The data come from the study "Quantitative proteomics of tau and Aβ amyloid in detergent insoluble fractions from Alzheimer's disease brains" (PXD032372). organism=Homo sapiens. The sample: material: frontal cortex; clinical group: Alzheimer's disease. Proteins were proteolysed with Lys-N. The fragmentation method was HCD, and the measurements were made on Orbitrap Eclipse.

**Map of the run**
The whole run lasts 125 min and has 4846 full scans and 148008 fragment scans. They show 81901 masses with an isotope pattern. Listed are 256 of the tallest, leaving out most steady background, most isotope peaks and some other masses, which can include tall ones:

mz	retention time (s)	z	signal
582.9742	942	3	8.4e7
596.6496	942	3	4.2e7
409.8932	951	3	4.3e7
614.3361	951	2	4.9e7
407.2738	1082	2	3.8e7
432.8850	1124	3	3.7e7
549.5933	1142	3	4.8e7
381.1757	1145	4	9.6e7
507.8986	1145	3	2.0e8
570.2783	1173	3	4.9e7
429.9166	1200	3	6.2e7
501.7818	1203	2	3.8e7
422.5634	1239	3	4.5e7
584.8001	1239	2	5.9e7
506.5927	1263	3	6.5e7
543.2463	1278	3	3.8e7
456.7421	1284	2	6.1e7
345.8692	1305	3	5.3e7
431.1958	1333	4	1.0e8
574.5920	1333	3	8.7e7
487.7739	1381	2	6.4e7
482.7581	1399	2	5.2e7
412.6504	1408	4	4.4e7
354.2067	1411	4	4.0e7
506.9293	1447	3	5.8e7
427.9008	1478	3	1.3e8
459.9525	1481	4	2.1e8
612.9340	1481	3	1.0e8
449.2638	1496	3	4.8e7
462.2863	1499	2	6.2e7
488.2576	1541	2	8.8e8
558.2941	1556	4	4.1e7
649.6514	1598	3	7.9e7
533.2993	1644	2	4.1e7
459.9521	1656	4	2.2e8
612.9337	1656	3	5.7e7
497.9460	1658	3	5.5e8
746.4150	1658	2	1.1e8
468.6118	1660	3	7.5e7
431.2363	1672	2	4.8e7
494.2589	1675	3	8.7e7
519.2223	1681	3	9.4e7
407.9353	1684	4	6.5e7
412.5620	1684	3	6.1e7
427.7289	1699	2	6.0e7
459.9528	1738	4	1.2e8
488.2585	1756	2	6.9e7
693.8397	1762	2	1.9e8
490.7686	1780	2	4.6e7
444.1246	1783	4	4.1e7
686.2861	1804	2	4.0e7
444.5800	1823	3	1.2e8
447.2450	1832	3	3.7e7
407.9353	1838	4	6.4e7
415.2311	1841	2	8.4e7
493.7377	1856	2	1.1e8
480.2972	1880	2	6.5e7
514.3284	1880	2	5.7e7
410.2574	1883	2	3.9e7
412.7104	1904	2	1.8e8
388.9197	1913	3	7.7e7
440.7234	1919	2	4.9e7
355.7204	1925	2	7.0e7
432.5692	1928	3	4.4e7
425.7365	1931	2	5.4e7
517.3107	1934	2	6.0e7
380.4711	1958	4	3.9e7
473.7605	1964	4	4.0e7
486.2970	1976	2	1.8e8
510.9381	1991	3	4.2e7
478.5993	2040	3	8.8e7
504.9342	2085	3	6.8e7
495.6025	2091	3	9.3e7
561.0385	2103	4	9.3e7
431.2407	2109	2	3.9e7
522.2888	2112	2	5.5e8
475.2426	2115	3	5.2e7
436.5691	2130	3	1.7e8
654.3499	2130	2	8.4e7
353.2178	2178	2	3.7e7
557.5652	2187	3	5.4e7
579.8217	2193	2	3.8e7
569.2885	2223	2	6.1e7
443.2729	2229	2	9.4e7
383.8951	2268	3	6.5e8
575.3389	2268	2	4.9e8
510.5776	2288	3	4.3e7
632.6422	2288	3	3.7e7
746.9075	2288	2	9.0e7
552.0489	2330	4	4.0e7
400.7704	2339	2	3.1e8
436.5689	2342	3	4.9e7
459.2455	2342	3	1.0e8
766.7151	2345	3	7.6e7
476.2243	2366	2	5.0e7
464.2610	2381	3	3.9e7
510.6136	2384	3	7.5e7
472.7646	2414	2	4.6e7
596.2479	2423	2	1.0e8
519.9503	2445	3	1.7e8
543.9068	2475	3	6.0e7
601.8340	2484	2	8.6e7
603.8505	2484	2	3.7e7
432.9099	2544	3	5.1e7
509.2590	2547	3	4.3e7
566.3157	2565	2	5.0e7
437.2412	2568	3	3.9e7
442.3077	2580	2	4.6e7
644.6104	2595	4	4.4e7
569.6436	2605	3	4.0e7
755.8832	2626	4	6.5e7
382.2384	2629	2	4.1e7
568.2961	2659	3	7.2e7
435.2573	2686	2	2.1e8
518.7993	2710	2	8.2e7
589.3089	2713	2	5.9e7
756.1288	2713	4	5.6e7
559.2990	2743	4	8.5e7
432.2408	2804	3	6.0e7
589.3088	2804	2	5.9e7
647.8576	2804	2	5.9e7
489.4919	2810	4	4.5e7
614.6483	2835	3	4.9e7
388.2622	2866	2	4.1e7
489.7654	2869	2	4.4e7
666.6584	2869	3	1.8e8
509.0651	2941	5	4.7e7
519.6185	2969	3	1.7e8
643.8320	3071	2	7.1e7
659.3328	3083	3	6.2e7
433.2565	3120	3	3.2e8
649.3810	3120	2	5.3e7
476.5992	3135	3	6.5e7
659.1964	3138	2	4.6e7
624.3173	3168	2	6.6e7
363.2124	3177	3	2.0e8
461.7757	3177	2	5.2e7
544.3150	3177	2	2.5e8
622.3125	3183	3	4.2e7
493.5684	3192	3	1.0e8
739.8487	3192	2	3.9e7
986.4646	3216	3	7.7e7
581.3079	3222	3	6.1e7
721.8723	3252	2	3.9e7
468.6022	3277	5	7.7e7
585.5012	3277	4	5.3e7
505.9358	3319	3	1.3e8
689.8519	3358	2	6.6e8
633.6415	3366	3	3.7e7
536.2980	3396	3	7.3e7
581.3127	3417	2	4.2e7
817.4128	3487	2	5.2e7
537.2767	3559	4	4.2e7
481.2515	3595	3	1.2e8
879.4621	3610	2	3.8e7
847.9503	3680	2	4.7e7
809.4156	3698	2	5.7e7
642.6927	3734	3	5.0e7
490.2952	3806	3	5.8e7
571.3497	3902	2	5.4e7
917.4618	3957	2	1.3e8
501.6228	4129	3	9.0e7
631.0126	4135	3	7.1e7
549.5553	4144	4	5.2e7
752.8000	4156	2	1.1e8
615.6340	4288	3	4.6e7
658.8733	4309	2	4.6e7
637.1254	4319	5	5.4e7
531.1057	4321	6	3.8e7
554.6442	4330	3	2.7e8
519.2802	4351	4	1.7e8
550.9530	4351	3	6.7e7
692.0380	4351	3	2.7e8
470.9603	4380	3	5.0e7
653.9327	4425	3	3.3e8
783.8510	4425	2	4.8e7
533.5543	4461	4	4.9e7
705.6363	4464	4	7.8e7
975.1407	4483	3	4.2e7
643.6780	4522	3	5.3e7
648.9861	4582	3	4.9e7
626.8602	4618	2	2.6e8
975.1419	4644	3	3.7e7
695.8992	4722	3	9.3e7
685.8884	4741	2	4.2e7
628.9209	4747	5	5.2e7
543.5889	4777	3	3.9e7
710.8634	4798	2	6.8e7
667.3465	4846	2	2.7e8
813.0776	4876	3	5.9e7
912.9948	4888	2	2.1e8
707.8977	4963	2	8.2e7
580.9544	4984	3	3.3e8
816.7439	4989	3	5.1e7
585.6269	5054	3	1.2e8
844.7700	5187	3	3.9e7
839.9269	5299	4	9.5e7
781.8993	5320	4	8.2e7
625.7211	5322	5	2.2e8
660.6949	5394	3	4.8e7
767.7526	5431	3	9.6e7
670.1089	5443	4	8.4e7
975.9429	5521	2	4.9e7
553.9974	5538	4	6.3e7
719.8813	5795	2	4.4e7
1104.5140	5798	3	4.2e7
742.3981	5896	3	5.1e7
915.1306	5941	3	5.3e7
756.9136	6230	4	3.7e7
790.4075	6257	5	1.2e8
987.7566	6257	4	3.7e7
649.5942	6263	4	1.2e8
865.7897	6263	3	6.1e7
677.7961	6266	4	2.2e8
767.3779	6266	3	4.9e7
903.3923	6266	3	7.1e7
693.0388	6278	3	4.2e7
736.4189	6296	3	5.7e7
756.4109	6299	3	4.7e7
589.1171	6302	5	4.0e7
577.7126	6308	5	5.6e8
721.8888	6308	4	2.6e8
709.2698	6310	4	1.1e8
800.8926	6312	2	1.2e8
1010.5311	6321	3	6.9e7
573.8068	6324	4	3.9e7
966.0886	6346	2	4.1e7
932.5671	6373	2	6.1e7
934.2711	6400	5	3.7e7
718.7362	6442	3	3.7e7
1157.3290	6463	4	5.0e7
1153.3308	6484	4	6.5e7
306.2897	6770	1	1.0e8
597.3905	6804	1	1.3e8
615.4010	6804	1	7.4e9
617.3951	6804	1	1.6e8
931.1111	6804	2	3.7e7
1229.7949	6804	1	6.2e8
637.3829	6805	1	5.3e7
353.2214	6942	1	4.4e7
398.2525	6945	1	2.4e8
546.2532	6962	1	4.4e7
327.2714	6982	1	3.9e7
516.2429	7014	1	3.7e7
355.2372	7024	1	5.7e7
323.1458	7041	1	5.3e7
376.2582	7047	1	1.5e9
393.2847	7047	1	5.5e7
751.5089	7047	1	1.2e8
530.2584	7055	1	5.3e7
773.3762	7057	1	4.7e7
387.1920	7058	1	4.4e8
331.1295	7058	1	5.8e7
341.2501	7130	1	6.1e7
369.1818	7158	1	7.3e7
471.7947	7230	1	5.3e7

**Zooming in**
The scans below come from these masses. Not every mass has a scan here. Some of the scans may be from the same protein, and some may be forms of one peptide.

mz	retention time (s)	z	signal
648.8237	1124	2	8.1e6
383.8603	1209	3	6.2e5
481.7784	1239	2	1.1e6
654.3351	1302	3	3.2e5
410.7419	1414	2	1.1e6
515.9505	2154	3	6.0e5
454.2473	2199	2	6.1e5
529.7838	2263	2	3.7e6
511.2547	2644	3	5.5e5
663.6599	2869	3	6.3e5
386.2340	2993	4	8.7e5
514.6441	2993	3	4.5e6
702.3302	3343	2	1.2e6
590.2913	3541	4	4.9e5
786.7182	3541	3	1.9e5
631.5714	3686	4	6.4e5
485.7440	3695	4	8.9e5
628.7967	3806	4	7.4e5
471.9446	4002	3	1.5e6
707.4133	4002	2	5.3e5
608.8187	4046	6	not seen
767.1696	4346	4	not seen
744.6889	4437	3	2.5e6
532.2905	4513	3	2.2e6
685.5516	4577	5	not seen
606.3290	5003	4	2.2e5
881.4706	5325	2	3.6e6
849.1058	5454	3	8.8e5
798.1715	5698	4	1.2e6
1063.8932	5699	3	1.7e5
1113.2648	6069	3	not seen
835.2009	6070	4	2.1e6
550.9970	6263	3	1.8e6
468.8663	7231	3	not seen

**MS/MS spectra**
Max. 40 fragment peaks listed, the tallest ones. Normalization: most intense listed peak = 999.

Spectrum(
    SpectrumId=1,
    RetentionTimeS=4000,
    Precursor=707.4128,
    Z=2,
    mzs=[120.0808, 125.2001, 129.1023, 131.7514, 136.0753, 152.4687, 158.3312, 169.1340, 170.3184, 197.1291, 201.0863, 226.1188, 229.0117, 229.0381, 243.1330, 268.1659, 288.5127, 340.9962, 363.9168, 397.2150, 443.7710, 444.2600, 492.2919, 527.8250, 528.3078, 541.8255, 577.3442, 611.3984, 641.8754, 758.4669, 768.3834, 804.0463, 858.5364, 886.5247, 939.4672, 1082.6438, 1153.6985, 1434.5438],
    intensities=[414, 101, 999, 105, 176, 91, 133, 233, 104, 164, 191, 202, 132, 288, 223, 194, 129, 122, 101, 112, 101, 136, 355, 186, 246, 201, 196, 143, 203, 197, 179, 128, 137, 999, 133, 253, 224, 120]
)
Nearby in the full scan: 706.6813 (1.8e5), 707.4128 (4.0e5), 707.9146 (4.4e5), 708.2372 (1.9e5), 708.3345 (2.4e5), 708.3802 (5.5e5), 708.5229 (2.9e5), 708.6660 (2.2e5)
Candidate sequences:
1) KRNVIFQPVAEL (prob. 99%)
Assignments:
m/z 120.08: immonium F
m/z 169.13: int PV-CO
m/z 197.13: int PV
m/z 201.09: int AE
m/z 226.12: int QP
m/z 243.13: y2-H2O
m/z 268.17: int PVA
m/z 443.77: b7²⁺
m/z 492.29: b8²⁺
m/z 528.31: y5
m/z 541.83: b9²⁺
m/z 577.34: b10²⁺
m/z 611.40: b5
m/z 641.88: b11²⁺
m/z 758.47: b6
m/z 858.54: a7
m/z 886.52: b7
m/z 1082.64: b9
m/z 1153.70: b10

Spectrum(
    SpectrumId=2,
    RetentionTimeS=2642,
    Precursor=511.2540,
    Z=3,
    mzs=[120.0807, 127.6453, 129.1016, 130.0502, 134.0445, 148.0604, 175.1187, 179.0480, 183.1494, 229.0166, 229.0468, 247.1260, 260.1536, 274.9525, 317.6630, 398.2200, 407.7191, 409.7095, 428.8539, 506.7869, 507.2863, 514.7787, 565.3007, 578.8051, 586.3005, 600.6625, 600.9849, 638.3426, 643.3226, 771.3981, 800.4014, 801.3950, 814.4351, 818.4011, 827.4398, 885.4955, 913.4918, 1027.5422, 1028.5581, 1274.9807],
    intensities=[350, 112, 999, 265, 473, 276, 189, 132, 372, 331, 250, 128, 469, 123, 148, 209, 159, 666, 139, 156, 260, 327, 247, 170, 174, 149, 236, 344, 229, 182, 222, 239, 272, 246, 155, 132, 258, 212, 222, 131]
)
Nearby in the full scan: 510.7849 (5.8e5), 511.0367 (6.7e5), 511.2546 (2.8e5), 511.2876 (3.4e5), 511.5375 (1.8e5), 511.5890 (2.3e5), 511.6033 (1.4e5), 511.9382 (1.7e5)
Candidate sequences:
1) KKEAELDVNEELD (prob. 99%)
Assignments:
m/z 129.10: b2²⁺
m/z 134.04: y1
m/z 247.13: y2
m/z 407.72: b7²⁺
m/z 578.81: b10²⁺
m/z 643.32: b11²⁺
m/z 814.44: b7
m/z 913.49: b8
m/z 1027.54: b9

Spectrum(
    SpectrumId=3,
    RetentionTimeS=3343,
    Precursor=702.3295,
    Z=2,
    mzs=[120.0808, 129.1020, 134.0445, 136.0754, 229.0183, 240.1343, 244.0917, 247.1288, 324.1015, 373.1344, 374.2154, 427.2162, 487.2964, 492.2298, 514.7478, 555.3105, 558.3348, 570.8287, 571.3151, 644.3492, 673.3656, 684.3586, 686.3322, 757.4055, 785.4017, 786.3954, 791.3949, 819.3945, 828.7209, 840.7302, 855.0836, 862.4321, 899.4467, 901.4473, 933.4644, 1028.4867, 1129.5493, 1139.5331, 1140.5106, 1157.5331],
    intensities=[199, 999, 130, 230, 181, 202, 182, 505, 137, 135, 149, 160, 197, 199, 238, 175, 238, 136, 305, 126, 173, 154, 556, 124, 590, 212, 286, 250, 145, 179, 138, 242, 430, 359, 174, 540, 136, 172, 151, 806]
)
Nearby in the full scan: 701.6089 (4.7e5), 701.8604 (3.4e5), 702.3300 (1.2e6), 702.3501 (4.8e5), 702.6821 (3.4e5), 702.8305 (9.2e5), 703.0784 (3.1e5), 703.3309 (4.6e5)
Relative to scan 2, this peptide measures about 128.10 Da lighter. Shared peaks include that scan's y1 and y2. Moved by the same mass, divided by the ion's charge: scan 2's b7 to 686.33 (b6 here), b8 to 785.40 (b7 here), b9 to 899.45 (b8 here), b10²⁺ to 514.75 (b9²⁺ here).
Candidate sequences:
1) KEAELDVNEELD (prob. 99%)
Assignments:
m/z 134.04: y1
m/z 240.13: b2-H2O
m/z 244.09: int NE
m/z 247.13: y2
m/z 373.13: int NEE
m/z 514.75: b9²⁺
m/z 686.33: b6
m/z 757.41: a7
m/z 785.40: b7
m/z 899.45: b8
m/z 1028.49: b9
m/z 1140.51: b10-NH3
m/z 1157.53: b10

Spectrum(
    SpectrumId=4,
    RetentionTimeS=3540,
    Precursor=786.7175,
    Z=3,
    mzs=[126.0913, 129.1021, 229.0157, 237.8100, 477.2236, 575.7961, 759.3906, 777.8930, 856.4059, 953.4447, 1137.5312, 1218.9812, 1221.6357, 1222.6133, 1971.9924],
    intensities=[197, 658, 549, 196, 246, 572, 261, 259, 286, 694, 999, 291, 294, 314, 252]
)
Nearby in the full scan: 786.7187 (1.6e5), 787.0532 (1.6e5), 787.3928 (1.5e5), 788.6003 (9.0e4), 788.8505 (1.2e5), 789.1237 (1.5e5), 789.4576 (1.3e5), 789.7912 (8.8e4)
Candidate sequences:
1) KNVLGHMQQGGAPSPFDRNFGT (prob. 60%)
Assignments:
m/z 477.22: y8²⁺
m/z 575.80: b11²⁺
m/z 856.41: y7
m/z 953.44: y8
m/z 1137.53: y10
m/z 1221.64: b12

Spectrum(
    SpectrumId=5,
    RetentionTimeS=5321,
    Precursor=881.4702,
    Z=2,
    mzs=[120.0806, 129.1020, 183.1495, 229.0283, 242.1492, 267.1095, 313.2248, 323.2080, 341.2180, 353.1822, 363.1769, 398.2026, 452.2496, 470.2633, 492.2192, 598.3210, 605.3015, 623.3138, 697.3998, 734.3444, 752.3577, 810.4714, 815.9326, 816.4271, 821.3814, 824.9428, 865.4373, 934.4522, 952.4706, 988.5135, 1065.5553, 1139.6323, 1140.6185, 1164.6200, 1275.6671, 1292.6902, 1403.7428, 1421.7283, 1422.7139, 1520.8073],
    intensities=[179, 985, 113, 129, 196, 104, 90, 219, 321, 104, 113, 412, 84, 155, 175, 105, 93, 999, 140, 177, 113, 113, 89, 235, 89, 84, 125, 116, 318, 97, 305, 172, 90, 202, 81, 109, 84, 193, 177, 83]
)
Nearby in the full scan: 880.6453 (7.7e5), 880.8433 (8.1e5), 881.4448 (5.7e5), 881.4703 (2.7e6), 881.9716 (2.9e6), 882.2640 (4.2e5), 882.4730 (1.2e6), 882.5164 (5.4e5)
Candidate sequences:
1) [Acetyl]-AKVEQVLSLEPQHEL (prob. 99%)
Assignments:
m/z 242.15: b2
m/z 267.11: int HE
m/z 313.22: a3
m/z 323.21: b3-H2O
m/z 341.22: b3
m/z 363.18: int PQH
m/z 398.20: y3
m/z 452.25: b4-H2O
m/z 470.26: b4
m/z 492.22: int EPQH
m/z 598.32: b5
m/z 605.30: y5-H2O
m/z 623.31: y5
m/z 734.34: y6-H2O
m/z 752.36: y6
m/z 810.47: b7
m/z 815.93: b14²⁺
m/z 816.43: y14-NH3²⁺
m/z 824.94: y14²⁺
m/z 865.44: y7
m/z 934.45: y8-H2O
m/z 952.47: y8
m/z 1065.56: y9
m/z 1139.63: b10
m/z 1164.62: y10
m/z 1275.67: y11-NH3
m/z 1292.69: y11
m/z 1421.73: y12
m/z 1520.81: y13

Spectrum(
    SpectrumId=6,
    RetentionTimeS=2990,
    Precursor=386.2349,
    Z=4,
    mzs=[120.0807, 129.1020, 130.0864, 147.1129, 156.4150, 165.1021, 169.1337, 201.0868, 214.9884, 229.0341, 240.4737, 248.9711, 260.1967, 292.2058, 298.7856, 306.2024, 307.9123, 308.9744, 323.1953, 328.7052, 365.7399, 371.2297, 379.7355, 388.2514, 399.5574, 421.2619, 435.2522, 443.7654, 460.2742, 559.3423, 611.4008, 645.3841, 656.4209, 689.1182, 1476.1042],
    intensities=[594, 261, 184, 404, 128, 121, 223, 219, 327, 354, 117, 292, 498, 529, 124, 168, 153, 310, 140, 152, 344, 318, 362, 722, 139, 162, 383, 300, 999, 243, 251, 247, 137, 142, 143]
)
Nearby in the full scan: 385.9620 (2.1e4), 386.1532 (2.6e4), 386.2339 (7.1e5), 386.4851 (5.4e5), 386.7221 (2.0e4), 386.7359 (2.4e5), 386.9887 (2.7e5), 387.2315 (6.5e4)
Candidate sequences:
1) KRNVIFQPVAELK (prob. 99%)
Assignments:
m/z 120.08: immonium F
m/z 129.10: y1-H2O
m/z 130.09: y1-NH3
m/z 147.11: y1
m/z 201.09: int AE
m/z 260.20: y2
m/z 306.20: b5²⁺
m/z 328.71: y6²⁺
m/z 371.23: y3-H2O
m/z 379.74: b6²⁺
m/z 435.25: b7-NH3²⁺
m/z 443.77: b7²⁺
m/z 460.27: y4
m/z 559.34: y5
m/z 611.40: b5

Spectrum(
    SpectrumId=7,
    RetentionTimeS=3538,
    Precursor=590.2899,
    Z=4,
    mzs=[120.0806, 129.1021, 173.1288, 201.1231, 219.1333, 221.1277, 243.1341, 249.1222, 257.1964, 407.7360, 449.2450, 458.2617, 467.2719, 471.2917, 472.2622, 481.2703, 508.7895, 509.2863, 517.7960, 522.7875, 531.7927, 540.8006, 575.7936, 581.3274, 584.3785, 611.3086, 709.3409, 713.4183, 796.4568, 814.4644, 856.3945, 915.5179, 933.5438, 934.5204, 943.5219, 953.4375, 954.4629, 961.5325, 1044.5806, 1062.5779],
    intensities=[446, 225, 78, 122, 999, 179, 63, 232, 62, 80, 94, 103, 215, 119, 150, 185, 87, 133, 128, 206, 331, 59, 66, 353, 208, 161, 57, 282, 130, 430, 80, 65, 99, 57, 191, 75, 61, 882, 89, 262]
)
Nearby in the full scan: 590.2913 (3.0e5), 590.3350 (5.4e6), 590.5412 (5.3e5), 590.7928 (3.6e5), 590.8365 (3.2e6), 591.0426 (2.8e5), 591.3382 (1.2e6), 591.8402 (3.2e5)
Candidate sequences:
1) KNVLGHMQQGGAPSPFDRNFGT (prob. 60%)
Assignments:
m/z 120.08: immonium F
m/z 575.79: b11²⁺
m/z 611.31: b12²⁺
m/z 856.39: y7
m/z 953.44: y8
Likely also present: KKDVLETFTV, charge 2, m/z 590.33; its peaks: y2 219.13, b2 257.20, b4 471.29, b5 584.38, b6 713.42, b7 814.46, b8 961.53, b9 1062.58

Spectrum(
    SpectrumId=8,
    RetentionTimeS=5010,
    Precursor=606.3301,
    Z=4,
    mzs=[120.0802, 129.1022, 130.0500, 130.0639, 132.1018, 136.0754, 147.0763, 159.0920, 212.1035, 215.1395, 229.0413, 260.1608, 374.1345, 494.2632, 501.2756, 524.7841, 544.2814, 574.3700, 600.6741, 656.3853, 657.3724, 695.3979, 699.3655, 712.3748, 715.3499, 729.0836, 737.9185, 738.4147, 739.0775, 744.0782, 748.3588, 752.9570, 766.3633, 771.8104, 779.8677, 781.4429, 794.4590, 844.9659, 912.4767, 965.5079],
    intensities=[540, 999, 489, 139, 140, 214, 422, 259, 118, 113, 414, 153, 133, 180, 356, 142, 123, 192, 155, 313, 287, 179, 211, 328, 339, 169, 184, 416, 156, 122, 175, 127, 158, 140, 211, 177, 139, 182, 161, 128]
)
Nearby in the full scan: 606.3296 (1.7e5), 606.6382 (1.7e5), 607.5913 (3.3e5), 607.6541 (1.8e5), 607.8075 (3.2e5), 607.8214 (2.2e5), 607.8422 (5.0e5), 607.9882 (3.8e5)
Candidate sequences:
1) KGTDVPKWISIMTERSVPHLQ (prob. 90%)
Assignments:
m/z 130.05: y1-NH3
m/z 147.08: y1
m/z 159.09: immonium W
m/z 260.16: y2
m/z 494.26: y4
m/z 501.28: b5
m/z 524.78: y9-H2O²⁺
m/z 699.37: y12²⁺
m/z 912.48: b8
m/z 965.51: y8

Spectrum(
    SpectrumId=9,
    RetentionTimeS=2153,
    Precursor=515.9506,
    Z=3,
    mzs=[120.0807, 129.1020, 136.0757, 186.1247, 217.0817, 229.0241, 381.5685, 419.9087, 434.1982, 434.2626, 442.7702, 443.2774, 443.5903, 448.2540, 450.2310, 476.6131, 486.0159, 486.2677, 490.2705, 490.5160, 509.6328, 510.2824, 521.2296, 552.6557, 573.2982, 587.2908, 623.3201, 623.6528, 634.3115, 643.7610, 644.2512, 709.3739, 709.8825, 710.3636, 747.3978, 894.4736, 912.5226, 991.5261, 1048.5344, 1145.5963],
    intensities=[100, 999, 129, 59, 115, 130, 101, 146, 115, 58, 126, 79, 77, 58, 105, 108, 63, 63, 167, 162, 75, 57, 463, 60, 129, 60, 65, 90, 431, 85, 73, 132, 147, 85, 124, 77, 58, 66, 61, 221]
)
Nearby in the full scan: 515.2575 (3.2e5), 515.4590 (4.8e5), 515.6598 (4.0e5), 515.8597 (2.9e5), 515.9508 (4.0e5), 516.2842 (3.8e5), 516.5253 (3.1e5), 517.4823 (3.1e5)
Candidate sequences:
1) KSGKPGPFLLSGSRD (prob. 99%)
Assignments:
m/z 120.08: immonium F
m/z 434.20: y4
m/z 448.25: b9-NH3²⁺
m/z 510.28: p-NH3³⁺
m/z 521.23: y5
m/z 573.30: y11²⁺
m/z 634.31: y6
m/z 709.37: y14²⁺
m/z 747.40: y7
m/z 894.47: y8
m/z 912.52: b9
m/z 991.53: y9
m/z 1048.53: y10
m/z 1145.60: y11

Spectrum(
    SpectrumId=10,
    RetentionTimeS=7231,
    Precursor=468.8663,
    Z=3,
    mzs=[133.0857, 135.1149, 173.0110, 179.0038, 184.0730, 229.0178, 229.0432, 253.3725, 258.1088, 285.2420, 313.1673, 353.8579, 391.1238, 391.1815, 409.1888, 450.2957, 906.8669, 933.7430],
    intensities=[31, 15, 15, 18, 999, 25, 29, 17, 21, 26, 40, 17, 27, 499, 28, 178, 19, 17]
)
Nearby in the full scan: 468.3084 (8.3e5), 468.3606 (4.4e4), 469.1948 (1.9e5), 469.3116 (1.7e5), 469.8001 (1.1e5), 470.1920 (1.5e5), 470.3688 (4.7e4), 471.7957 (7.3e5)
Candidate sequences: no reliable match

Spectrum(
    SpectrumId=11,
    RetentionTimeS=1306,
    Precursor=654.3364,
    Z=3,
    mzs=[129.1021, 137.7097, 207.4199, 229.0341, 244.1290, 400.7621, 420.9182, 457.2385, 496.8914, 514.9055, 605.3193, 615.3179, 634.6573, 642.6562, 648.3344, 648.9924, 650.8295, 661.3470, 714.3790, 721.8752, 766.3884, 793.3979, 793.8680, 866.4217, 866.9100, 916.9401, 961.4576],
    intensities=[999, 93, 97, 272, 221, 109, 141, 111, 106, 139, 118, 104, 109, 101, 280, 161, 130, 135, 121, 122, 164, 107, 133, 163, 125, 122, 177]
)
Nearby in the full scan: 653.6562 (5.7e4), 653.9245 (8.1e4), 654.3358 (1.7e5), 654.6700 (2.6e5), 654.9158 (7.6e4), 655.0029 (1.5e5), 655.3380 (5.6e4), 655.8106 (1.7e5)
Candidate sequences:
1) KTAEAGGVTGKGQDGIGSKAE (prob. 90%)
Assignments:
m/z 615.32: b7
m/z 648.33: p-H2O³⁺
m/z 650.83: b14²⁺
m/z 661.35: y7
m/z 714.38: b8
m/z 721.88: y16-H2O²⁺
m/z 766.39: y17²⁺
m/z 866.42: y19²⁺
m/z 916.94: y20²⁺
m/z 961.46: y10

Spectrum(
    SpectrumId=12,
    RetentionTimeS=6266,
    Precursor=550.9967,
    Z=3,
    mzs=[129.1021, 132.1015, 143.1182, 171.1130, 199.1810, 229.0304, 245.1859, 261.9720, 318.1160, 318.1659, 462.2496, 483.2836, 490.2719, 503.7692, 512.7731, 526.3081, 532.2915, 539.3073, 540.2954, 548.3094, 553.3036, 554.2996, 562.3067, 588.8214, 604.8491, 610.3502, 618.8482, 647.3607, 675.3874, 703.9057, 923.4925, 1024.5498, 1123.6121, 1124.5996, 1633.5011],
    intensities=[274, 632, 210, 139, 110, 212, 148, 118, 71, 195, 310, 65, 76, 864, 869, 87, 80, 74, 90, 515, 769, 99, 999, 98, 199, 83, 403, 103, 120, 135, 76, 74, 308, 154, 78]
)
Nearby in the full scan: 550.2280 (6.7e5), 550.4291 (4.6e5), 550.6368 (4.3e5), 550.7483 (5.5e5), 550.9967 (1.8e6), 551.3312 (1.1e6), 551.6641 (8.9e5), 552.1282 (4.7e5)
Candidate sequences:
1) KSALSGHLETVILGLL (prob. 90%)
Assignments:
m/z 132.10: y1
m/z 143.12: int LG-CO
m/z 171.11: int LG
m/z 245.19: y2
m/z 462.25: b9²⁺
m/z 503.77: b10-H2O²⁺
m/z 512.77: b10²⁺
m/z 553.30: b11-H2O²⁺
m/z 562.31: b11²⁺
m/z 618.85: b12²⁺
m/z 675.39: b13²⁺
m/z 703.91: b14²⁺
m/z 923.49: b9
m/z 1024.55: b10
m/z 1123.61: b11

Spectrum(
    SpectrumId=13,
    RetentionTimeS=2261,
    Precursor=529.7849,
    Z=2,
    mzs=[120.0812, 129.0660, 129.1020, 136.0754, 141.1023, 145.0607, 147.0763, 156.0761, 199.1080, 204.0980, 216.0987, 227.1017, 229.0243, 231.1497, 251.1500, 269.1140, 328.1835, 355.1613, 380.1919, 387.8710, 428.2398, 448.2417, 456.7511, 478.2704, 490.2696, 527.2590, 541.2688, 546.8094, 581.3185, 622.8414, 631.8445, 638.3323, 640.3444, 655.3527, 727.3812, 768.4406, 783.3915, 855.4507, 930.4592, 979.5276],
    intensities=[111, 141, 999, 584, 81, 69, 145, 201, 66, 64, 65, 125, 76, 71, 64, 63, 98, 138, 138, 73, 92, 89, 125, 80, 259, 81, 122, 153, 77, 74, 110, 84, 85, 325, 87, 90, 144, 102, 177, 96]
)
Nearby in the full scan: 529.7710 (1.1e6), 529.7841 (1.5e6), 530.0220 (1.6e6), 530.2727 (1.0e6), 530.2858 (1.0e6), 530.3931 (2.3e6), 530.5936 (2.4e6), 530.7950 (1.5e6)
Candidate sequences:
1) KFLEHLSGAG (prob. 99%)
Assignments:
m/z 120.08: immonium F
m/z 129.07: y2-H2O
m/z 147.08: y2
m/z 204.10: y3
m/z 216.10: int SGA
m/z 328.18: b5²⁺
m/z 380.19: int LEH
m/z 428.24: b7²⁺
m/z 448.24: b8-NH3²⁺
m/z 456.75: b8²⁺
m/z 527.26: int FLEH
m/z 541.27: y6
m/z 638.33: b5-NH3
m/z 655.35: b5
m/z 768.44: b6
m/z 783.39: y8
m/z 930.46: y9

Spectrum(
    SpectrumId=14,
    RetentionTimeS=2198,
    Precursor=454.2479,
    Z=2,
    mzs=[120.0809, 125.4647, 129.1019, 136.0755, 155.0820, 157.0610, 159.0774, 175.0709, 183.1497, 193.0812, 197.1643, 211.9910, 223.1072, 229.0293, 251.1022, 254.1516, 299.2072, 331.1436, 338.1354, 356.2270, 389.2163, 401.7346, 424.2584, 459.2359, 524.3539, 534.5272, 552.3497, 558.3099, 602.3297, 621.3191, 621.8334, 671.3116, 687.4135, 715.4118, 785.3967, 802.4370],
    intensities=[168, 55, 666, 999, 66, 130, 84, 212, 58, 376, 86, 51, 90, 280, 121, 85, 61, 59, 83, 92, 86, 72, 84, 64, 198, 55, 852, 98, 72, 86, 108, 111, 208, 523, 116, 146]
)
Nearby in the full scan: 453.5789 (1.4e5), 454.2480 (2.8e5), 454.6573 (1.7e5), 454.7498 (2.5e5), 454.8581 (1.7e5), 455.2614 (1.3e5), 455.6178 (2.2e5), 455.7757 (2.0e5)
Candidate sequences:
1) KGIGPVYSS (prob. 99%)
Assignments:
m/z 136.08: immonium Y
m/z 155.08: int GP
m/z 175.07: y2-H2O
m/z 193.08: y2
m/z 223.11: int YS-CO
m/z 251.10: int YS
m/z 254.15: int GPV
m/z 299.21: b3
m/z 338.14: y3-H2O
m/z 356.23: b4
m/z 524.35: a6
m/z 552.35: b6
m/z 687.41: a7
m/z 715.41: b7
m/z 802.44: b8

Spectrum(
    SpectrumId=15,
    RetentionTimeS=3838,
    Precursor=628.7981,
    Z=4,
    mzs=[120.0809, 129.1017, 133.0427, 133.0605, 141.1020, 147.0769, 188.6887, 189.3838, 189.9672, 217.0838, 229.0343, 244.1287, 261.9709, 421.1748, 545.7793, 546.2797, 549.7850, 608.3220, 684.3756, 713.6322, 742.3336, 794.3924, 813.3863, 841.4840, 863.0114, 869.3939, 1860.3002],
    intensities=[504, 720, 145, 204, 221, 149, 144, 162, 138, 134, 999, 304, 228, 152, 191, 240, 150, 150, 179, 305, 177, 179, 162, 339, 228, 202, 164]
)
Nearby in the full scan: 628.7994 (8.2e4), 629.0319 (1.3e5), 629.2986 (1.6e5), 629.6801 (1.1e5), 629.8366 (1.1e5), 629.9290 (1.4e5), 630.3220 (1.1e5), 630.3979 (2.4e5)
Candidate sequences: none found

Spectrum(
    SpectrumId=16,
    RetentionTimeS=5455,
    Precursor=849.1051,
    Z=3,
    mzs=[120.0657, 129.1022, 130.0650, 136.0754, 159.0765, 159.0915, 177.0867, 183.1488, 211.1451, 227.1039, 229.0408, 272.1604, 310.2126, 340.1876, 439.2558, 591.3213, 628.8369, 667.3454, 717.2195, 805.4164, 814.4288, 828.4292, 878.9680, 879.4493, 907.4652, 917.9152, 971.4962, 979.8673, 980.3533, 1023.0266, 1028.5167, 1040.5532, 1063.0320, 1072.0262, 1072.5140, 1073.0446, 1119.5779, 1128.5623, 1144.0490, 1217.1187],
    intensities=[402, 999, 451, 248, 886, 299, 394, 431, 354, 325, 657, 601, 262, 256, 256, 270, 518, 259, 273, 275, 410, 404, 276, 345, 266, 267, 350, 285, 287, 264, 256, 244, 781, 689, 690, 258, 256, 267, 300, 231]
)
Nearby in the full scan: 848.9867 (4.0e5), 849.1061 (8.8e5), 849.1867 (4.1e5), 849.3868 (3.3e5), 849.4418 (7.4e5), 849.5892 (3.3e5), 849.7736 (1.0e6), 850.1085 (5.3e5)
Candidate sequences:
1) KGQIKEIGWTDVGGWTGQGGSILGT (prob. 90%)
Assignments:
m/z 120.07: y1
m/z 159.08: y2-H2O
m/z 159.09: immonium W
m/z 177.09: y2
m/z 272.16: y3-H2O
m/z 628.84: b11²⁺
m/z 828.43: b15²⁺
m/z 907.47: b17²⁺
m/z 971.50: b18²⁺
m/z 1028.52: b20²⁺
m/z 1063.03: b21-H2O²⁺
m/z 1072.03: b21²⁺
m/z 1119.58: b22-H2O²⁺
m/z 1128.56: b22²⁺

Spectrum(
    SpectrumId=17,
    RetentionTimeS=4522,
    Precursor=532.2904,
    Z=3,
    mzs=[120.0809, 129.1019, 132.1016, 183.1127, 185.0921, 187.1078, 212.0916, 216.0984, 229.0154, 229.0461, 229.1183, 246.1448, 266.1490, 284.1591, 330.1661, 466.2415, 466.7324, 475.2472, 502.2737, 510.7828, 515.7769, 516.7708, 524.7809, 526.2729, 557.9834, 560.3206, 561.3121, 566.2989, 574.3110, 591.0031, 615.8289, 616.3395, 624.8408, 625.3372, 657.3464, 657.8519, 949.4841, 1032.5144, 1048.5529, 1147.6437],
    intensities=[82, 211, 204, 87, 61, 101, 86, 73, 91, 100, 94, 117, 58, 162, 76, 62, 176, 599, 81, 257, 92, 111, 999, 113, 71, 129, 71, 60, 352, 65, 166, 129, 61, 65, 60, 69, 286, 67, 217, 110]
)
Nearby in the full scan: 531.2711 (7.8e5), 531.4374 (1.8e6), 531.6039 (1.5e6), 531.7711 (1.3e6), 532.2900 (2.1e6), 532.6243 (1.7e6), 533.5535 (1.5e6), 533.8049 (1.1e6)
Candidate sequences:
1) KFRGPFTDVVTTNL (prob. 90%)
Assignments:
m/z 120.08: immonium F
m/z 132.10: y1
m/z 216.10: int TN
m/z 229.12: y2-NH3
m/z 246.14: y2
m/z 330.17: y3-NH3
m/z 466.24: b8-H2O²⁺
m/z 466.73: b8-NH3²⁺
m/z 475.25: b8²⁺
m/z 515.78: b9-H2O²⁺
m/z 524.78: b9²⁺
m/z 574.31: b10²⁺
m/z 615.83: b11-H2O²⁺
m/z 624.84: b11²⁺
m/z 625.34: b11²⁺ iso1
m/z 949.48: b8
m/z 1048.55: b9

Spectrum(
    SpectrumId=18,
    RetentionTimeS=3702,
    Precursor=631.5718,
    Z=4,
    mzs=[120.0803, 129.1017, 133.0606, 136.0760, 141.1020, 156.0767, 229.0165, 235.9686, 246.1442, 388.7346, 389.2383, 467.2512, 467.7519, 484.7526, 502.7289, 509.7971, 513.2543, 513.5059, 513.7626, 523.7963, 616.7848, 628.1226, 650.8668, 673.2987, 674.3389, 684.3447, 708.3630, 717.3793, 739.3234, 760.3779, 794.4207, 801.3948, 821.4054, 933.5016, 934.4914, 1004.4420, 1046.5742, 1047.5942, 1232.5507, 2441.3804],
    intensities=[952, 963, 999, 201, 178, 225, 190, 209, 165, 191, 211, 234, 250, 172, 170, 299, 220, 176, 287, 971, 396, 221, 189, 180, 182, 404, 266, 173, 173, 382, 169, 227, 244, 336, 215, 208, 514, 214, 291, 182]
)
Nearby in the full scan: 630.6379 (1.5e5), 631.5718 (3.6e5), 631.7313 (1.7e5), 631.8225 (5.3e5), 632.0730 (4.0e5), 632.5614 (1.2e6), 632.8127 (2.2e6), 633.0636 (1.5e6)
Candidate sequences:
1) KLRC[Carbamidomethyl]VFELPAENDKPHDVEIN (prob. 60%)
Assignments:
m/z 120.08: immonium F
m/z 133.06: y1
m/z 246.14: y2
m/z 467.25: b7²⁺
m/z 467.75: b7²⁺ iso1
m/z 523.80: b8²⁺
m/z 933.50: b7
m/z 1046.57: b8

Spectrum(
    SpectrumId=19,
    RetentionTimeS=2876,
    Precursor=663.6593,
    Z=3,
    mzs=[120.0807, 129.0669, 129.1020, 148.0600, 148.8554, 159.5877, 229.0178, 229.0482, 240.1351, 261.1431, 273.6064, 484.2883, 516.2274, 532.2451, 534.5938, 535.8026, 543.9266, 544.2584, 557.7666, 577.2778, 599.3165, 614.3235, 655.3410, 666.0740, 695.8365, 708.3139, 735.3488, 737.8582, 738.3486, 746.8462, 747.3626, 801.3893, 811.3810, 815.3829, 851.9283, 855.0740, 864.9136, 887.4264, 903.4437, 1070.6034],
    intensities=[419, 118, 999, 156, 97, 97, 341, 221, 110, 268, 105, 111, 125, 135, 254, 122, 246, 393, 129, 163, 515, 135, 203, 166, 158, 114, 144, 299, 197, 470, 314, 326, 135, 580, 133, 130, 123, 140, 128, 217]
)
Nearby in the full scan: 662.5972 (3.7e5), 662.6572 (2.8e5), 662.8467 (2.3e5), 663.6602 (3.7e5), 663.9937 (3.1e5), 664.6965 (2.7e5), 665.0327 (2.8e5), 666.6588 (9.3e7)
Candidate sequences:
1) KGGAAVDPDSGLEHSAHVLE (prob. 90%)
Assignments:
m/z 148.06: y1
m/z 240.14: y4-H2O²⁺
m/z 261.14: y2
m/z 484.29: b6
m/z 599.32: b7
m/z 655.34: y6
m/z 695.84: y13²⁺
m/z 737.86: b16-H2O²⁺
m/z 738.35: b16-NH3²⁺
m/z 746.85: b16²⁺
m/z 811.38: b9
m/z 815.38: b17²⁺
m/z 864.91: b18²⁺
m/z 903.44: y8-H2O

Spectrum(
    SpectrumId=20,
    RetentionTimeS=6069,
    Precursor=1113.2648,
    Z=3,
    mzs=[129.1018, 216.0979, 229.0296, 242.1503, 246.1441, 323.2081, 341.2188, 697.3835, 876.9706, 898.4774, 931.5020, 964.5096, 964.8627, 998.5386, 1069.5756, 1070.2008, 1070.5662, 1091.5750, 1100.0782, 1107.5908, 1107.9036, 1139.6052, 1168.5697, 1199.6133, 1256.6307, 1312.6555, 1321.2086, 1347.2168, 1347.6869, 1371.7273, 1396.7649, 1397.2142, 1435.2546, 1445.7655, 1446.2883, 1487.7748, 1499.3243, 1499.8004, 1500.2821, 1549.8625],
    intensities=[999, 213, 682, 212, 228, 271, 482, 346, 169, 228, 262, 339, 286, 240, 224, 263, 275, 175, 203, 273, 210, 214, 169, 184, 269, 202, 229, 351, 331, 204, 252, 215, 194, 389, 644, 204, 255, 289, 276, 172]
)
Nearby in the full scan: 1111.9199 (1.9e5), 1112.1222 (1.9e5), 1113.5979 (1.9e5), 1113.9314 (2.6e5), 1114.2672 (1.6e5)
Candidate sequences:
1) [Acetyl]-AKVEQVLSLEPQHELKFRGPFTDVVTTNL (prob. 60%)
Assignments:
m/z 242.15: b2
m/z 246.14: y2
m/z 323.21: b3-H2O
m/z 341.22: b3
m/z 697.38: b6
m/z 1091.58: y19-NH3²⁺
m/z 1100.08: y19²⁺
m/z 1107.59: p-NH3³⁺
m/z 1321.21: y23²⁺
m/z 1445.77: b25²⁺
m/z 1487.77: b26-NH3²⁺

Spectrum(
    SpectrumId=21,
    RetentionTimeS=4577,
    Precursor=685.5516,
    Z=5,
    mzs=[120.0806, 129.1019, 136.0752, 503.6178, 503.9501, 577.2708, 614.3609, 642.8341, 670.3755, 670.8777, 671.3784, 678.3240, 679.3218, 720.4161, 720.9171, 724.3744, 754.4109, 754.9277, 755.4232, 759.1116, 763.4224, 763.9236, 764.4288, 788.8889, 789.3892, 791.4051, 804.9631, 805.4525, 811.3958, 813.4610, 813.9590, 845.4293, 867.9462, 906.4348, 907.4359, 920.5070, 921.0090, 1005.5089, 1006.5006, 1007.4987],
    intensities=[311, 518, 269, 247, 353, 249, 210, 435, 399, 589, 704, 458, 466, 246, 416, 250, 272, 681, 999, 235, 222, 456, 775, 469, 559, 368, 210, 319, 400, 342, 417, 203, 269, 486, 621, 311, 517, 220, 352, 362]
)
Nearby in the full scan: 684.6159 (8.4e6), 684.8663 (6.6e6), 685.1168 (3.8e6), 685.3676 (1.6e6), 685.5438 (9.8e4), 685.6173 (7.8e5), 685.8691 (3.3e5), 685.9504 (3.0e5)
Candidate sequences:
1) KGRRAEDGSVIDYELIDQDARDLYDAGVKR (prob. 60%)
Assignments:
m/z 136.08: immonium Y
m/z 642.83: b12²⁺
m/z 724.37: b13²⁺
m/z 788.89: b14²⁺
m/z 789.39: b14²⁺ iso1
m/z 791.41: y7-NH3
m/z 811.40: y14²⁺
m/z 845.43: b15²⁺
m/z 867.95: y15²⁺

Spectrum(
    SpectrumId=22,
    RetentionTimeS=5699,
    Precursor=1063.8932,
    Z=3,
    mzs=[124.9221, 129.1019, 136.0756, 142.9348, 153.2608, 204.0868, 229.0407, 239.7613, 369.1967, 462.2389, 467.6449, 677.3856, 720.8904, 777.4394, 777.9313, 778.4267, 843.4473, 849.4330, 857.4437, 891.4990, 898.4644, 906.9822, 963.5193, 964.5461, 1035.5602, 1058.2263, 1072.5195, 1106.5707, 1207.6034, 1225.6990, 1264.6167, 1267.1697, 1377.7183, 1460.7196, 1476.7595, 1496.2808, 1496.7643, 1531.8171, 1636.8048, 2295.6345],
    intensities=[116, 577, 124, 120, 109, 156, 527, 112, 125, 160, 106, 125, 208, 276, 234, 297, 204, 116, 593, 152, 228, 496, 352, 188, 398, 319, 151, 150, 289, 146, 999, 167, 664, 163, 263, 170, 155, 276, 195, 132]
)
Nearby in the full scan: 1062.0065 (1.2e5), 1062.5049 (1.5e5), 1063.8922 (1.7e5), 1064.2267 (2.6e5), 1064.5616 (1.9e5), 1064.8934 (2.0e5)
Candidate sequences:
1) KAAC[Carbamidomethyl]NLLQRGITNLC[Carbamidomethyl]VIGGDGSLTGANLFR (prob. 90%)
Assignments:
m/z 677.39: y6
m/z 720.89: b13²⁺
m/z 777.44: b14²⁺
m/z 778.43: y7
m/z 857.44: b15²⁺
m/z 891.50: y8
m/z 898.46: b16-NH3²⁺
m/z 906.98: b16²⁺
m/z 963.52: b17²⁺
m/z 1035.56: y10
m/z 1058.23: p-NH3³⁺
m/z 1106.57: b21²⁺
m/z 1207.60: y12
m/z 1225.70: b11
m/z 1264.62: y13
m/z 1377.72: y14
m/z 1476.76: y15
m/z 1636.80: y16

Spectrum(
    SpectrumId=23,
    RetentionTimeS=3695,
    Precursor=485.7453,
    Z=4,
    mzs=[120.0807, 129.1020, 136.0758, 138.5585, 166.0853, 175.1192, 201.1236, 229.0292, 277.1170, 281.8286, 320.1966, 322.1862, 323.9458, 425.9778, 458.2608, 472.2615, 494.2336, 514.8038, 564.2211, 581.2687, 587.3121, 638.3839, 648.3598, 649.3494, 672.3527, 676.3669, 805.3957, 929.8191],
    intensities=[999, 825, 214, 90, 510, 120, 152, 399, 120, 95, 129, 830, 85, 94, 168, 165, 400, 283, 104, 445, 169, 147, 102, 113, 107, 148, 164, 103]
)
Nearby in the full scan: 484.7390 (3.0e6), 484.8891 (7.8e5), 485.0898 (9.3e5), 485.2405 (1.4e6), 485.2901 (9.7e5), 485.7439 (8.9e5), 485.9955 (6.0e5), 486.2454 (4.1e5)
Candidate sequences:
1) KTDLEKDIISDTSGDFR (prob. 90%)
Assignments:
m/z 120.08: immonium F
m/z 175.12: y1
m/z 201.12: int IS
m/z 322.19: y2
m/z 458.26: b4
m/z 472.26: b8²⁺
m/z 494.23: y4
m/z 581.27: y5
m/z 587.31: b5

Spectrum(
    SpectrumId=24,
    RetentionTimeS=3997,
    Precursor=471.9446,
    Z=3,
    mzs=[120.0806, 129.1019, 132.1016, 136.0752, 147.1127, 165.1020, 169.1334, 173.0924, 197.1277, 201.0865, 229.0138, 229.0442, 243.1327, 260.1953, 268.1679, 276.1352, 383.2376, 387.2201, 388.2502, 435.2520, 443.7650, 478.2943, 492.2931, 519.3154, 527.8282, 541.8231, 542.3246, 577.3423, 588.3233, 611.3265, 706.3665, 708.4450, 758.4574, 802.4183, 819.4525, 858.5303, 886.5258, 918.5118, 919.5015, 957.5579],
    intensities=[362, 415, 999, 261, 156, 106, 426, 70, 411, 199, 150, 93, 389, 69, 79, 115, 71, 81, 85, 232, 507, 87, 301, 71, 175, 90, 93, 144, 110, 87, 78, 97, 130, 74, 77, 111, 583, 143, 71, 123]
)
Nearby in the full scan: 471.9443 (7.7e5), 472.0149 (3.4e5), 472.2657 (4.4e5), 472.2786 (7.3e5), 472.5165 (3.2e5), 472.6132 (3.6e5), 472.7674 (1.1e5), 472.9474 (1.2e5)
Same neutral mass as scan 1, at another charge and at about the same time. Recurring here: scan 1's b6, b7, b7²⁺, b8²⁺, b9²⁺ and b10²⁺.
Candidate sequences:
1) KRNVIFQPVAEL (prob. 99%)
Assignments:
m/z 120.08: immonium F
m/z 132.10: y1
m/z 169.13: int PV-CO
m/z 173.09: int AE-CO
m/z 197.13: int PV
m/z 201.09: int AE
m/z 243.13: y2-H2O
m/z 276.14: int FQ
m/z 435.25: b7-NH3²⁺
m/z 443.77: b7²⁺
m/z 492.29: b8²⁺
m/z 541.82: b9²⁺
m/z 542.32: b9²⁺ iso1
m/z 577.34: b10²⁺
m/z 758.46: b6
m/z 858.53: a7
m/z 886.53: b7

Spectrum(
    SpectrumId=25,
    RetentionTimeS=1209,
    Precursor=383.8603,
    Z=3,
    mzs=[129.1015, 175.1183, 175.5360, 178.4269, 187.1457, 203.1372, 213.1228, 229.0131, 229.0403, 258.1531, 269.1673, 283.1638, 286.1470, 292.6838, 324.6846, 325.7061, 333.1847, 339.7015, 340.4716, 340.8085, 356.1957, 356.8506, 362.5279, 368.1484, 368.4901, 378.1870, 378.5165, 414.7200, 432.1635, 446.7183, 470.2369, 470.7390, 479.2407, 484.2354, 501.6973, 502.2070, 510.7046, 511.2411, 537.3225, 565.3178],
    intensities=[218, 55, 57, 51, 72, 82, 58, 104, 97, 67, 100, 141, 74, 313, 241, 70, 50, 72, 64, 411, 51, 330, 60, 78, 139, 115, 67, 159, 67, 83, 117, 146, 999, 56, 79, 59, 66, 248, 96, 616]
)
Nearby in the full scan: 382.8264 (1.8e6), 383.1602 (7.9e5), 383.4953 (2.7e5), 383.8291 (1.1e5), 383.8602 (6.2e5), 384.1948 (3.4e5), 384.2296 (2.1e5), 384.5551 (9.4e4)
Candidate sequences:
1) KEEDGLRM[Oxidation]R (prob. 85%)
Assignments:
m/z 175.12: y1
m/z 292.68: y5-CH4SO²⁺
m/z 324.68: y5²⁺
m/z 362.53: p-CH4SO³⁺
m/z 378.19: p-NH3³⁺
m/z 414.72: b7²⁺
m/z 446.72: y7²⁺
m/z 479.24: y8-CH4SO²⁺
m/z 502.21: b4
m/z 511.24: y8²⁺

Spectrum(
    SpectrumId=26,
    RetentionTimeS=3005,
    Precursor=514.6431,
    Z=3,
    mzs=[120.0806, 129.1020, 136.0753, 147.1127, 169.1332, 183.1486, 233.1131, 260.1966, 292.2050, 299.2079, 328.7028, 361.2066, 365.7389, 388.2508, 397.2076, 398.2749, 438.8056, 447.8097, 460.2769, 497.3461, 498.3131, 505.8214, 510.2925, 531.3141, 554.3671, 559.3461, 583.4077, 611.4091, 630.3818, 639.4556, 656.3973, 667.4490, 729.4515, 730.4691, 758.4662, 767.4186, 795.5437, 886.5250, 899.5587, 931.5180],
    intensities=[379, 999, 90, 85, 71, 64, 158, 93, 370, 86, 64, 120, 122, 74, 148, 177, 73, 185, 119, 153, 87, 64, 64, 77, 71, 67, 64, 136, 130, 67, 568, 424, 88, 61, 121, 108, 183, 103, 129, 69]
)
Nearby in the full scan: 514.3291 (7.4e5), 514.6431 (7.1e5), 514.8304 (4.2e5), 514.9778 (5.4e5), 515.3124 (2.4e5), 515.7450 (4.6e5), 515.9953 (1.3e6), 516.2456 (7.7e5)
The same neutral mass as scan 6, in a different charge state and at about the same time. The peaks in common include that scan's y1, y2, y4, y5 and y6²⁺.
Candidate sequences:
1) KRNVIFQPVAELK (prob. 99%)
Assignments:
m/z 120.08: immonium F
m/z 129.10: y1-H2O
m/z 147.11: y1
m/z 260.20: y2
m/z 328.70: y6²⁺
m/z 397.21: int PVAE
m/z 460.28: y4
m/z 498.31: b4
m/z 510.29: int PVAEL
m/z 559.35: y5
m/z 656.40: y6
m/z 730.47: a6
m/z 758.47: b6
m/z 886.53: b7
m/z 931.52: y8
Likely also present: KGIVVGIKVD, charge 2, m/z 514.33; its peaks: y2 233.11, b3 299.21, y3 361.21, b4 398.27, b5 497.35, y5 531.31, b6 554.37, y6 630.38, b7 667.45, y7 729.45, b8 795.54, y9 899.56

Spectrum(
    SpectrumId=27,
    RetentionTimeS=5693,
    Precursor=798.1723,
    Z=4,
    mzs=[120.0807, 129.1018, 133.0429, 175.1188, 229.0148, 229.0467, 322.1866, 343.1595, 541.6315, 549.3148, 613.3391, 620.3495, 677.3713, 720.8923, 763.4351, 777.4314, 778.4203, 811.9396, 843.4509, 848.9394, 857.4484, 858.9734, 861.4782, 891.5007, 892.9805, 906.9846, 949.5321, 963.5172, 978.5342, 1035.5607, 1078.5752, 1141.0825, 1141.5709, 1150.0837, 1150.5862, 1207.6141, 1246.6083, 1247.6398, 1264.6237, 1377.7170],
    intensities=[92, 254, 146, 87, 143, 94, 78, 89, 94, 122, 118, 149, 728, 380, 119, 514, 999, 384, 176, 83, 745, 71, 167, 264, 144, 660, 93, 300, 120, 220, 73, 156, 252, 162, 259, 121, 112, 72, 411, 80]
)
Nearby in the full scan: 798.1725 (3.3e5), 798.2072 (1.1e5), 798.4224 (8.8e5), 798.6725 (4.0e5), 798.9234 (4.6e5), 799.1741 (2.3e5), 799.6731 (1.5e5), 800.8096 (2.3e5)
Same neutral mass as scan 22, in a different charge state and at about the same time. The peaks in common include scan 22's b17²⁺, y6, y7, y8, y10, y12, y13 and y14.
Candidate sequences:
1) KAAC[Carbamidomethyl]NLLQRGITNLC[Carbamidomethyl]VIGGDGSLTGANLFR (prob. 99%)
Assignments:
m/z 120.08: immonium F
m/z 133.04: immonium C(cam)
m/z 175.12: y1
m/z 322.19: y2
m/z 343.16: int IGGD
m/z 549.31: y4
m/z 613.34: b11²⁺
m/z 620.35: y5
m/z 677.37: y6
m/z 720.89: b13²⁺
m/z 777.43: b14²⁺
m/z 778.42: y7
m/z 848.94: b15-NH3²⁺
m/z 857.45: b15²⁺
m/z 891.50: y8
m/z 906.98: b16²⁺
m/z 963.52: b17²⁺
m/z 978.53: y9
m/z 1035.56: y10
m/z 1141.08: b22-H2O²⁺
m/z 1141.57: b22-NH3²⁺
m/z 1150.08: b22²⁺
m/z 1150.59: y11
m/z 1207.61: y12
m/z 1246.61: y13-H2O
m/z 1264.62: y13
m/z 1377.72: y14

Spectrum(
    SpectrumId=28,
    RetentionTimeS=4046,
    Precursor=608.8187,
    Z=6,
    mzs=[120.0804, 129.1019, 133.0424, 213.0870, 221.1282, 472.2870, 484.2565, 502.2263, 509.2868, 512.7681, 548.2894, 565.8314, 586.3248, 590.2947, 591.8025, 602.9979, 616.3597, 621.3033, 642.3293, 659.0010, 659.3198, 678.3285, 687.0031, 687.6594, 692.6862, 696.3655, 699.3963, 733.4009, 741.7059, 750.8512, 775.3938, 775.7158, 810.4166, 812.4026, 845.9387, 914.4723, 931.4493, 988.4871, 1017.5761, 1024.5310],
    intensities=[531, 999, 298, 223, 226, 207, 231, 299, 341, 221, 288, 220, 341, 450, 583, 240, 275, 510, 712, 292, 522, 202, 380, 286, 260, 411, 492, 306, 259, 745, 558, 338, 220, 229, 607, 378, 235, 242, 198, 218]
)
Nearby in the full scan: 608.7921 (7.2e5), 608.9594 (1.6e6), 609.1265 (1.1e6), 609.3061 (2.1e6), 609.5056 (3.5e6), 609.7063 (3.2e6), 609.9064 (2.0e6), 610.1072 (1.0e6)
Candidate sequences: unassigned

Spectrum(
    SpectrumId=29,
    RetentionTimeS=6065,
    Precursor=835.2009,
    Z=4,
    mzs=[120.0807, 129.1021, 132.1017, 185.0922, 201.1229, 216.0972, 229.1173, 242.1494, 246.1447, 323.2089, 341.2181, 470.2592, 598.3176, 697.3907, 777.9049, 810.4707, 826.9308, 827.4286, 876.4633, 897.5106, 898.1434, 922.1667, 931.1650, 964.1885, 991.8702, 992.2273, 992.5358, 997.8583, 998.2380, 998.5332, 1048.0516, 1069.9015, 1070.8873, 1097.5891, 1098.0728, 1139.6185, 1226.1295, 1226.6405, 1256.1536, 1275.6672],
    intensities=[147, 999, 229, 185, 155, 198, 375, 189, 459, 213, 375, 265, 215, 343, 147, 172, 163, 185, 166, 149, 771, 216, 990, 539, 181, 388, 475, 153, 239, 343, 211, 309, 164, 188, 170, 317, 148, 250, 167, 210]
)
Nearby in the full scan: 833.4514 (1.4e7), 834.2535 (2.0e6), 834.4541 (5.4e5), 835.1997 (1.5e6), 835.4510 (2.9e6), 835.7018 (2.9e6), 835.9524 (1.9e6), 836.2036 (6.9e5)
Relative to scan 5, this peptide measures about 1575.85 Da heavier. The peaks in common include that scan's b2, b3, b4, b5, b7 and b10.
Candidate sequences:
1) [Acetyl]-AKVEQVLSLEPQHELKFRGPFTDVVTTNL (prob. 99%)
Assignments:
m/z 120.08: immonium F
m/z 132.10: y1
m/z 201.12: int LS
m/z 216.10: int TN
m/z 229.12: y2-NH3
m/z 242.15: b2
m/z 246.14: y2
m/z 323.21: b3-H2O
m/z 341.22: b3
m/z 470.26: b4
m/z 598.32: b5
m/z 697.39: b6
m/z 810.47: b7
m/z 897.51: b8
m/z 898.14: b23³⁺
m/z 931.17: b24³⁺
m/z 964.19: b25³⁺
m/z 997.86: b26³⁺
m/z 1139.62: b10
m/z 1256.15: y22-NH3²⁺

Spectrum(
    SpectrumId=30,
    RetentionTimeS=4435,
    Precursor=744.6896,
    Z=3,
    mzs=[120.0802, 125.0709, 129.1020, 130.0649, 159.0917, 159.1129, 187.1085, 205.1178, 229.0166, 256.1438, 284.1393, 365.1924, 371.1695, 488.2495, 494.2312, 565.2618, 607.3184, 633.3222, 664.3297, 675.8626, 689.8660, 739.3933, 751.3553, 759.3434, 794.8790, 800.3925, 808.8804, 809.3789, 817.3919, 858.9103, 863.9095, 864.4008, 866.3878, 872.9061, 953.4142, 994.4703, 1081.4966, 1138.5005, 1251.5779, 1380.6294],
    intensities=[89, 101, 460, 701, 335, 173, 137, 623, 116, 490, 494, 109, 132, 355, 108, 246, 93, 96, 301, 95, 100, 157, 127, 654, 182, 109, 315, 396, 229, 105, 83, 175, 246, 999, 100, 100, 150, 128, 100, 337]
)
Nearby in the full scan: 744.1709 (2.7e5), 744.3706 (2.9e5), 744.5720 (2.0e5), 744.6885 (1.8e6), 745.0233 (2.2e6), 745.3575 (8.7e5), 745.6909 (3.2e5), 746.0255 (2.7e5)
Candidate sequences:
1) KASYDVSDSGQLEHVQPWSV (prob. 99%)
Assignments:
m/z 159.09: immonium W
m/z 187.11: y2-H2O
m/z 205.12: y2
m/z 256.14: int PW-CO
m/z 284.14: int PW
m/z 365.19: int HVQ
m/z 371.17: int PWS
m/z 488.25: y4
m/z 494.23: int EHVQ
m/z 565.26: b5
m/z 664.33: b6
m/z 751.36: b7
m/z 759.34: b14²⁺
m/z 808.88: b15²⁺
m/z 809.38: b15²⁺ iso1
m/z 863.91: b16-H2O²⁺
m/z 864.40: b16-NH3²⁺
m/z 866.39: b8
m/z 872.91: b16²⁺
m/z 953.41: b9
m/z 1138.50: b11
m/z 1251.58: b12
m/z 1380.63: b13

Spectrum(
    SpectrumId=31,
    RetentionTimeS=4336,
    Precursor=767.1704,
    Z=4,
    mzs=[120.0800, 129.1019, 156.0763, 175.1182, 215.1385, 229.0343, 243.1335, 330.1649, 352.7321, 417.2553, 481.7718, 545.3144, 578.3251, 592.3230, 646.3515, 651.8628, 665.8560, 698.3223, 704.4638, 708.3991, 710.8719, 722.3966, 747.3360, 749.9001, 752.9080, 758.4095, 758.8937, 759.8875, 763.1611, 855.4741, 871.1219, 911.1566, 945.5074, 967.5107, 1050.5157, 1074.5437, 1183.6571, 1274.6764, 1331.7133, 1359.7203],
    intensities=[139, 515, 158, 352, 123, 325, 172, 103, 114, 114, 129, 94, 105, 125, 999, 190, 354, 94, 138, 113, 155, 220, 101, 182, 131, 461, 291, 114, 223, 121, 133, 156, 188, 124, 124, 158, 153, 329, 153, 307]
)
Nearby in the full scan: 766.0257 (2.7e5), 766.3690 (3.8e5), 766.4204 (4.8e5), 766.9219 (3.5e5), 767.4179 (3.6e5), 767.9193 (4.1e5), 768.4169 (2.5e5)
Candidate sequences: unknown

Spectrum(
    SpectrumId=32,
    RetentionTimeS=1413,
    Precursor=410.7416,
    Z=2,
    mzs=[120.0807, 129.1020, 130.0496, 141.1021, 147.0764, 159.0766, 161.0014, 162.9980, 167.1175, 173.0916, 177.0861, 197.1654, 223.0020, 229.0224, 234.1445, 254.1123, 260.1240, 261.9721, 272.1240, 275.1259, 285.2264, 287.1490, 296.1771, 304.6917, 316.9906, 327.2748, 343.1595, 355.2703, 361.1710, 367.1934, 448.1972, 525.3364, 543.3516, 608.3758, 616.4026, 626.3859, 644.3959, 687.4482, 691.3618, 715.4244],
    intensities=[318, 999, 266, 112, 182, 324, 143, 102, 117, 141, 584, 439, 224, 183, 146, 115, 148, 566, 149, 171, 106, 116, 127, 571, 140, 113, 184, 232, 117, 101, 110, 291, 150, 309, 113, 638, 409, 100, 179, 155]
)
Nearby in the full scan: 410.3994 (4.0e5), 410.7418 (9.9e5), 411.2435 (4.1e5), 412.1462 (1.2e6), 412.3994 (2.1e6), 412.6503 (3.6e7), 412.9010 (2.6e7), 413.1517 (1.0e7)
Candidate sequences:
1) KIISTTAS (prob. 98%)
Assignments:
m/z 159.08: y2-H2O
m/z 177.09: y2
m/z 260.12: y3-H2O
m/z 327.27: a3
m/z 355.27: b3
m/z 361.17: y4-H2O
m/z 448.20: y5-H2O
m/z 525.34: b5-H2O
m/z 543.35: b5
m/z 616.40: a6
m/z 626.39: b6-H2O
m/z 644.40: b6
m/z 715.42: b7

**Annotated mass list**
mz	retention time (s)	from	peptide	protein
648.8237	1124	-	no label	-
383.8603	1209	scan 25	KEEDGLRM[Oxidation]R	VAPB
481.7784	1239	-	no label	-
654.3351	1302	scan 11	KTAEAGGVTGKGQDGIGSKAE	PARP1
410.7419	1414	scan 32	KIISTTAS	VAPB
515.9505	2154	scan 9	KSGKPGPFLLSGSRD	PAFAH1B1
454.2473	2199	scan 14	KGIGPVYSS	ADSS2
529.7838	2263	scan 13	KFLEHLSGAG	PFKP
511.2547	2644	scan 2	KKEAELDVNEELD	PAFAH1B1
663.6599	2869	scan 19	KGGAAVDPDSGLEHSAHVLE	PARP1
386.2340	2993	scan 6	KRNVIFQPVAELK	PFKP
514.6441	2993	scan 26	KRNVIFQPVAELK	PFKP
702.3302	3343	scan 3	KEAELDVNEELD	PAFAH1B1
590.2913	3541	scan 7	KNVLGHMQQGGAPSPFDRNFGT (uncertain)	PFKP, if the peptide is right
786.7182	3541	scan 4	KNVLGHMQQGGAPSPFDRNFGT (uncertain)	PFKP, if the peptide is right
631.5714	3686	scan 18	KLRC[Carbamidomethyl]VFELPAENDKPHDVEIN (uncertain)	VAPB, if the peptide is right
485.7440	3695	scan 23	KTDLEKDIISDTSGDFR	ANXA2 (or a close relative)
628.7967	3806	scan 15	no label	-
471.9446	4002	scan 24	KRNVIFQPVAEL	PFKP
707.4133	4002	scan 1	KRNVIFQPVAEL	PFKP
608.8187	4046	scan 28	no label	-
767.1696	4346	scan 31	no label	-
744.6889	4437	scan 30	KASYDVSDSGQLEHVQPWSV	PFKP
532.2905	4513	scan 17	KFRGPFTDVVTTNL	VAPB
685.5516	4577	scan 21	KGRRAEDGSVIDYELIDQDARDLYDAGVKR (uncertain)	ANXA2, if the peptide is right
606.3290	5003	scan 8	KGTDVPKWISIMTERSVPHLQ	ANXA2 (or a close relative)
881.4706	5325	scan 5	[Acetyl]-AKVEQVLSLEPQHEL	VAPB
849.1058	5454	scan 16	KGQIKEIGWTDVGGWTGQGGSILGT	PFKP
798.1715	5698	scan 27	KAAC[Carbamidomethyl]NLLQRGITNLC[Carbamidomethyl]VIGGDGSLTGANLFR	PFKP
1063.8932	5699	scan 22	KAAC[Carbamidomethyl]NLLQRGITNLC[Carbamidomethyl]VIGGDGSLTGANLFR	PFKP
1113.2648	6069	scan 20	[Acetyl]-AKVEQVLSLEPQHELKFRGPFTDVVTTNL (uncertain)	VAPB, if the peptide is right
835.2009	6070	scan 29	[Acetyl]-AKVEQVLSLEPQHELKFRGPFTDVVTTNL	VAPB
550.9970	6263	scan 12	KSALSGHLETVILGLL	ANXA2 (or a close relative)
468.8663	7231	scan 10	no label	-

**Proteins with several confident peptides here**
- Scans 1, 6, 13, 16, 22, 24, 26, 27 and 30: 6 peptides of ATP-dependent 6-phosphofructokinase, platelet type (PFKP, Q01813). These scans cover residues 15-24, 109-138, 455-479, 724-736 and 765-784 of its 784 residues. Scans 4 and 7 may belong here too.
- Scans 2, 3 and 9: 3 peptides of Platelet-activating factor acetylhydrolase IB subunit beta (PAFAH1B1, P43034). These scans cover residues 32-44 and 303-317 of its 410 residues.
- Scans 5, 17, 25, 29 and 32: 5 peptides of Vesicle-associated membrane protein-associated protein B/C (VAPB, O95292). These scans cover residues 2-30, 139-146 and 191-199 of its 243 residues. Scans 18 and 20 may belong here too.
- Scans 8, 12 and 23: 3 peptides of Annexin A2 (ANXA2, P07355). These scans cover residues 88-103, 152-168 and 206-226 of its 339 residues. Each could also come from a close relative. Scan 21 may belong here too.
- Scans 11 and 19: 2 peptides of Poly [ADP-ribose] polymerase 1 (PARP1, P09874). These scans cover residues 87-107 and 528-547 of its 1014 residues.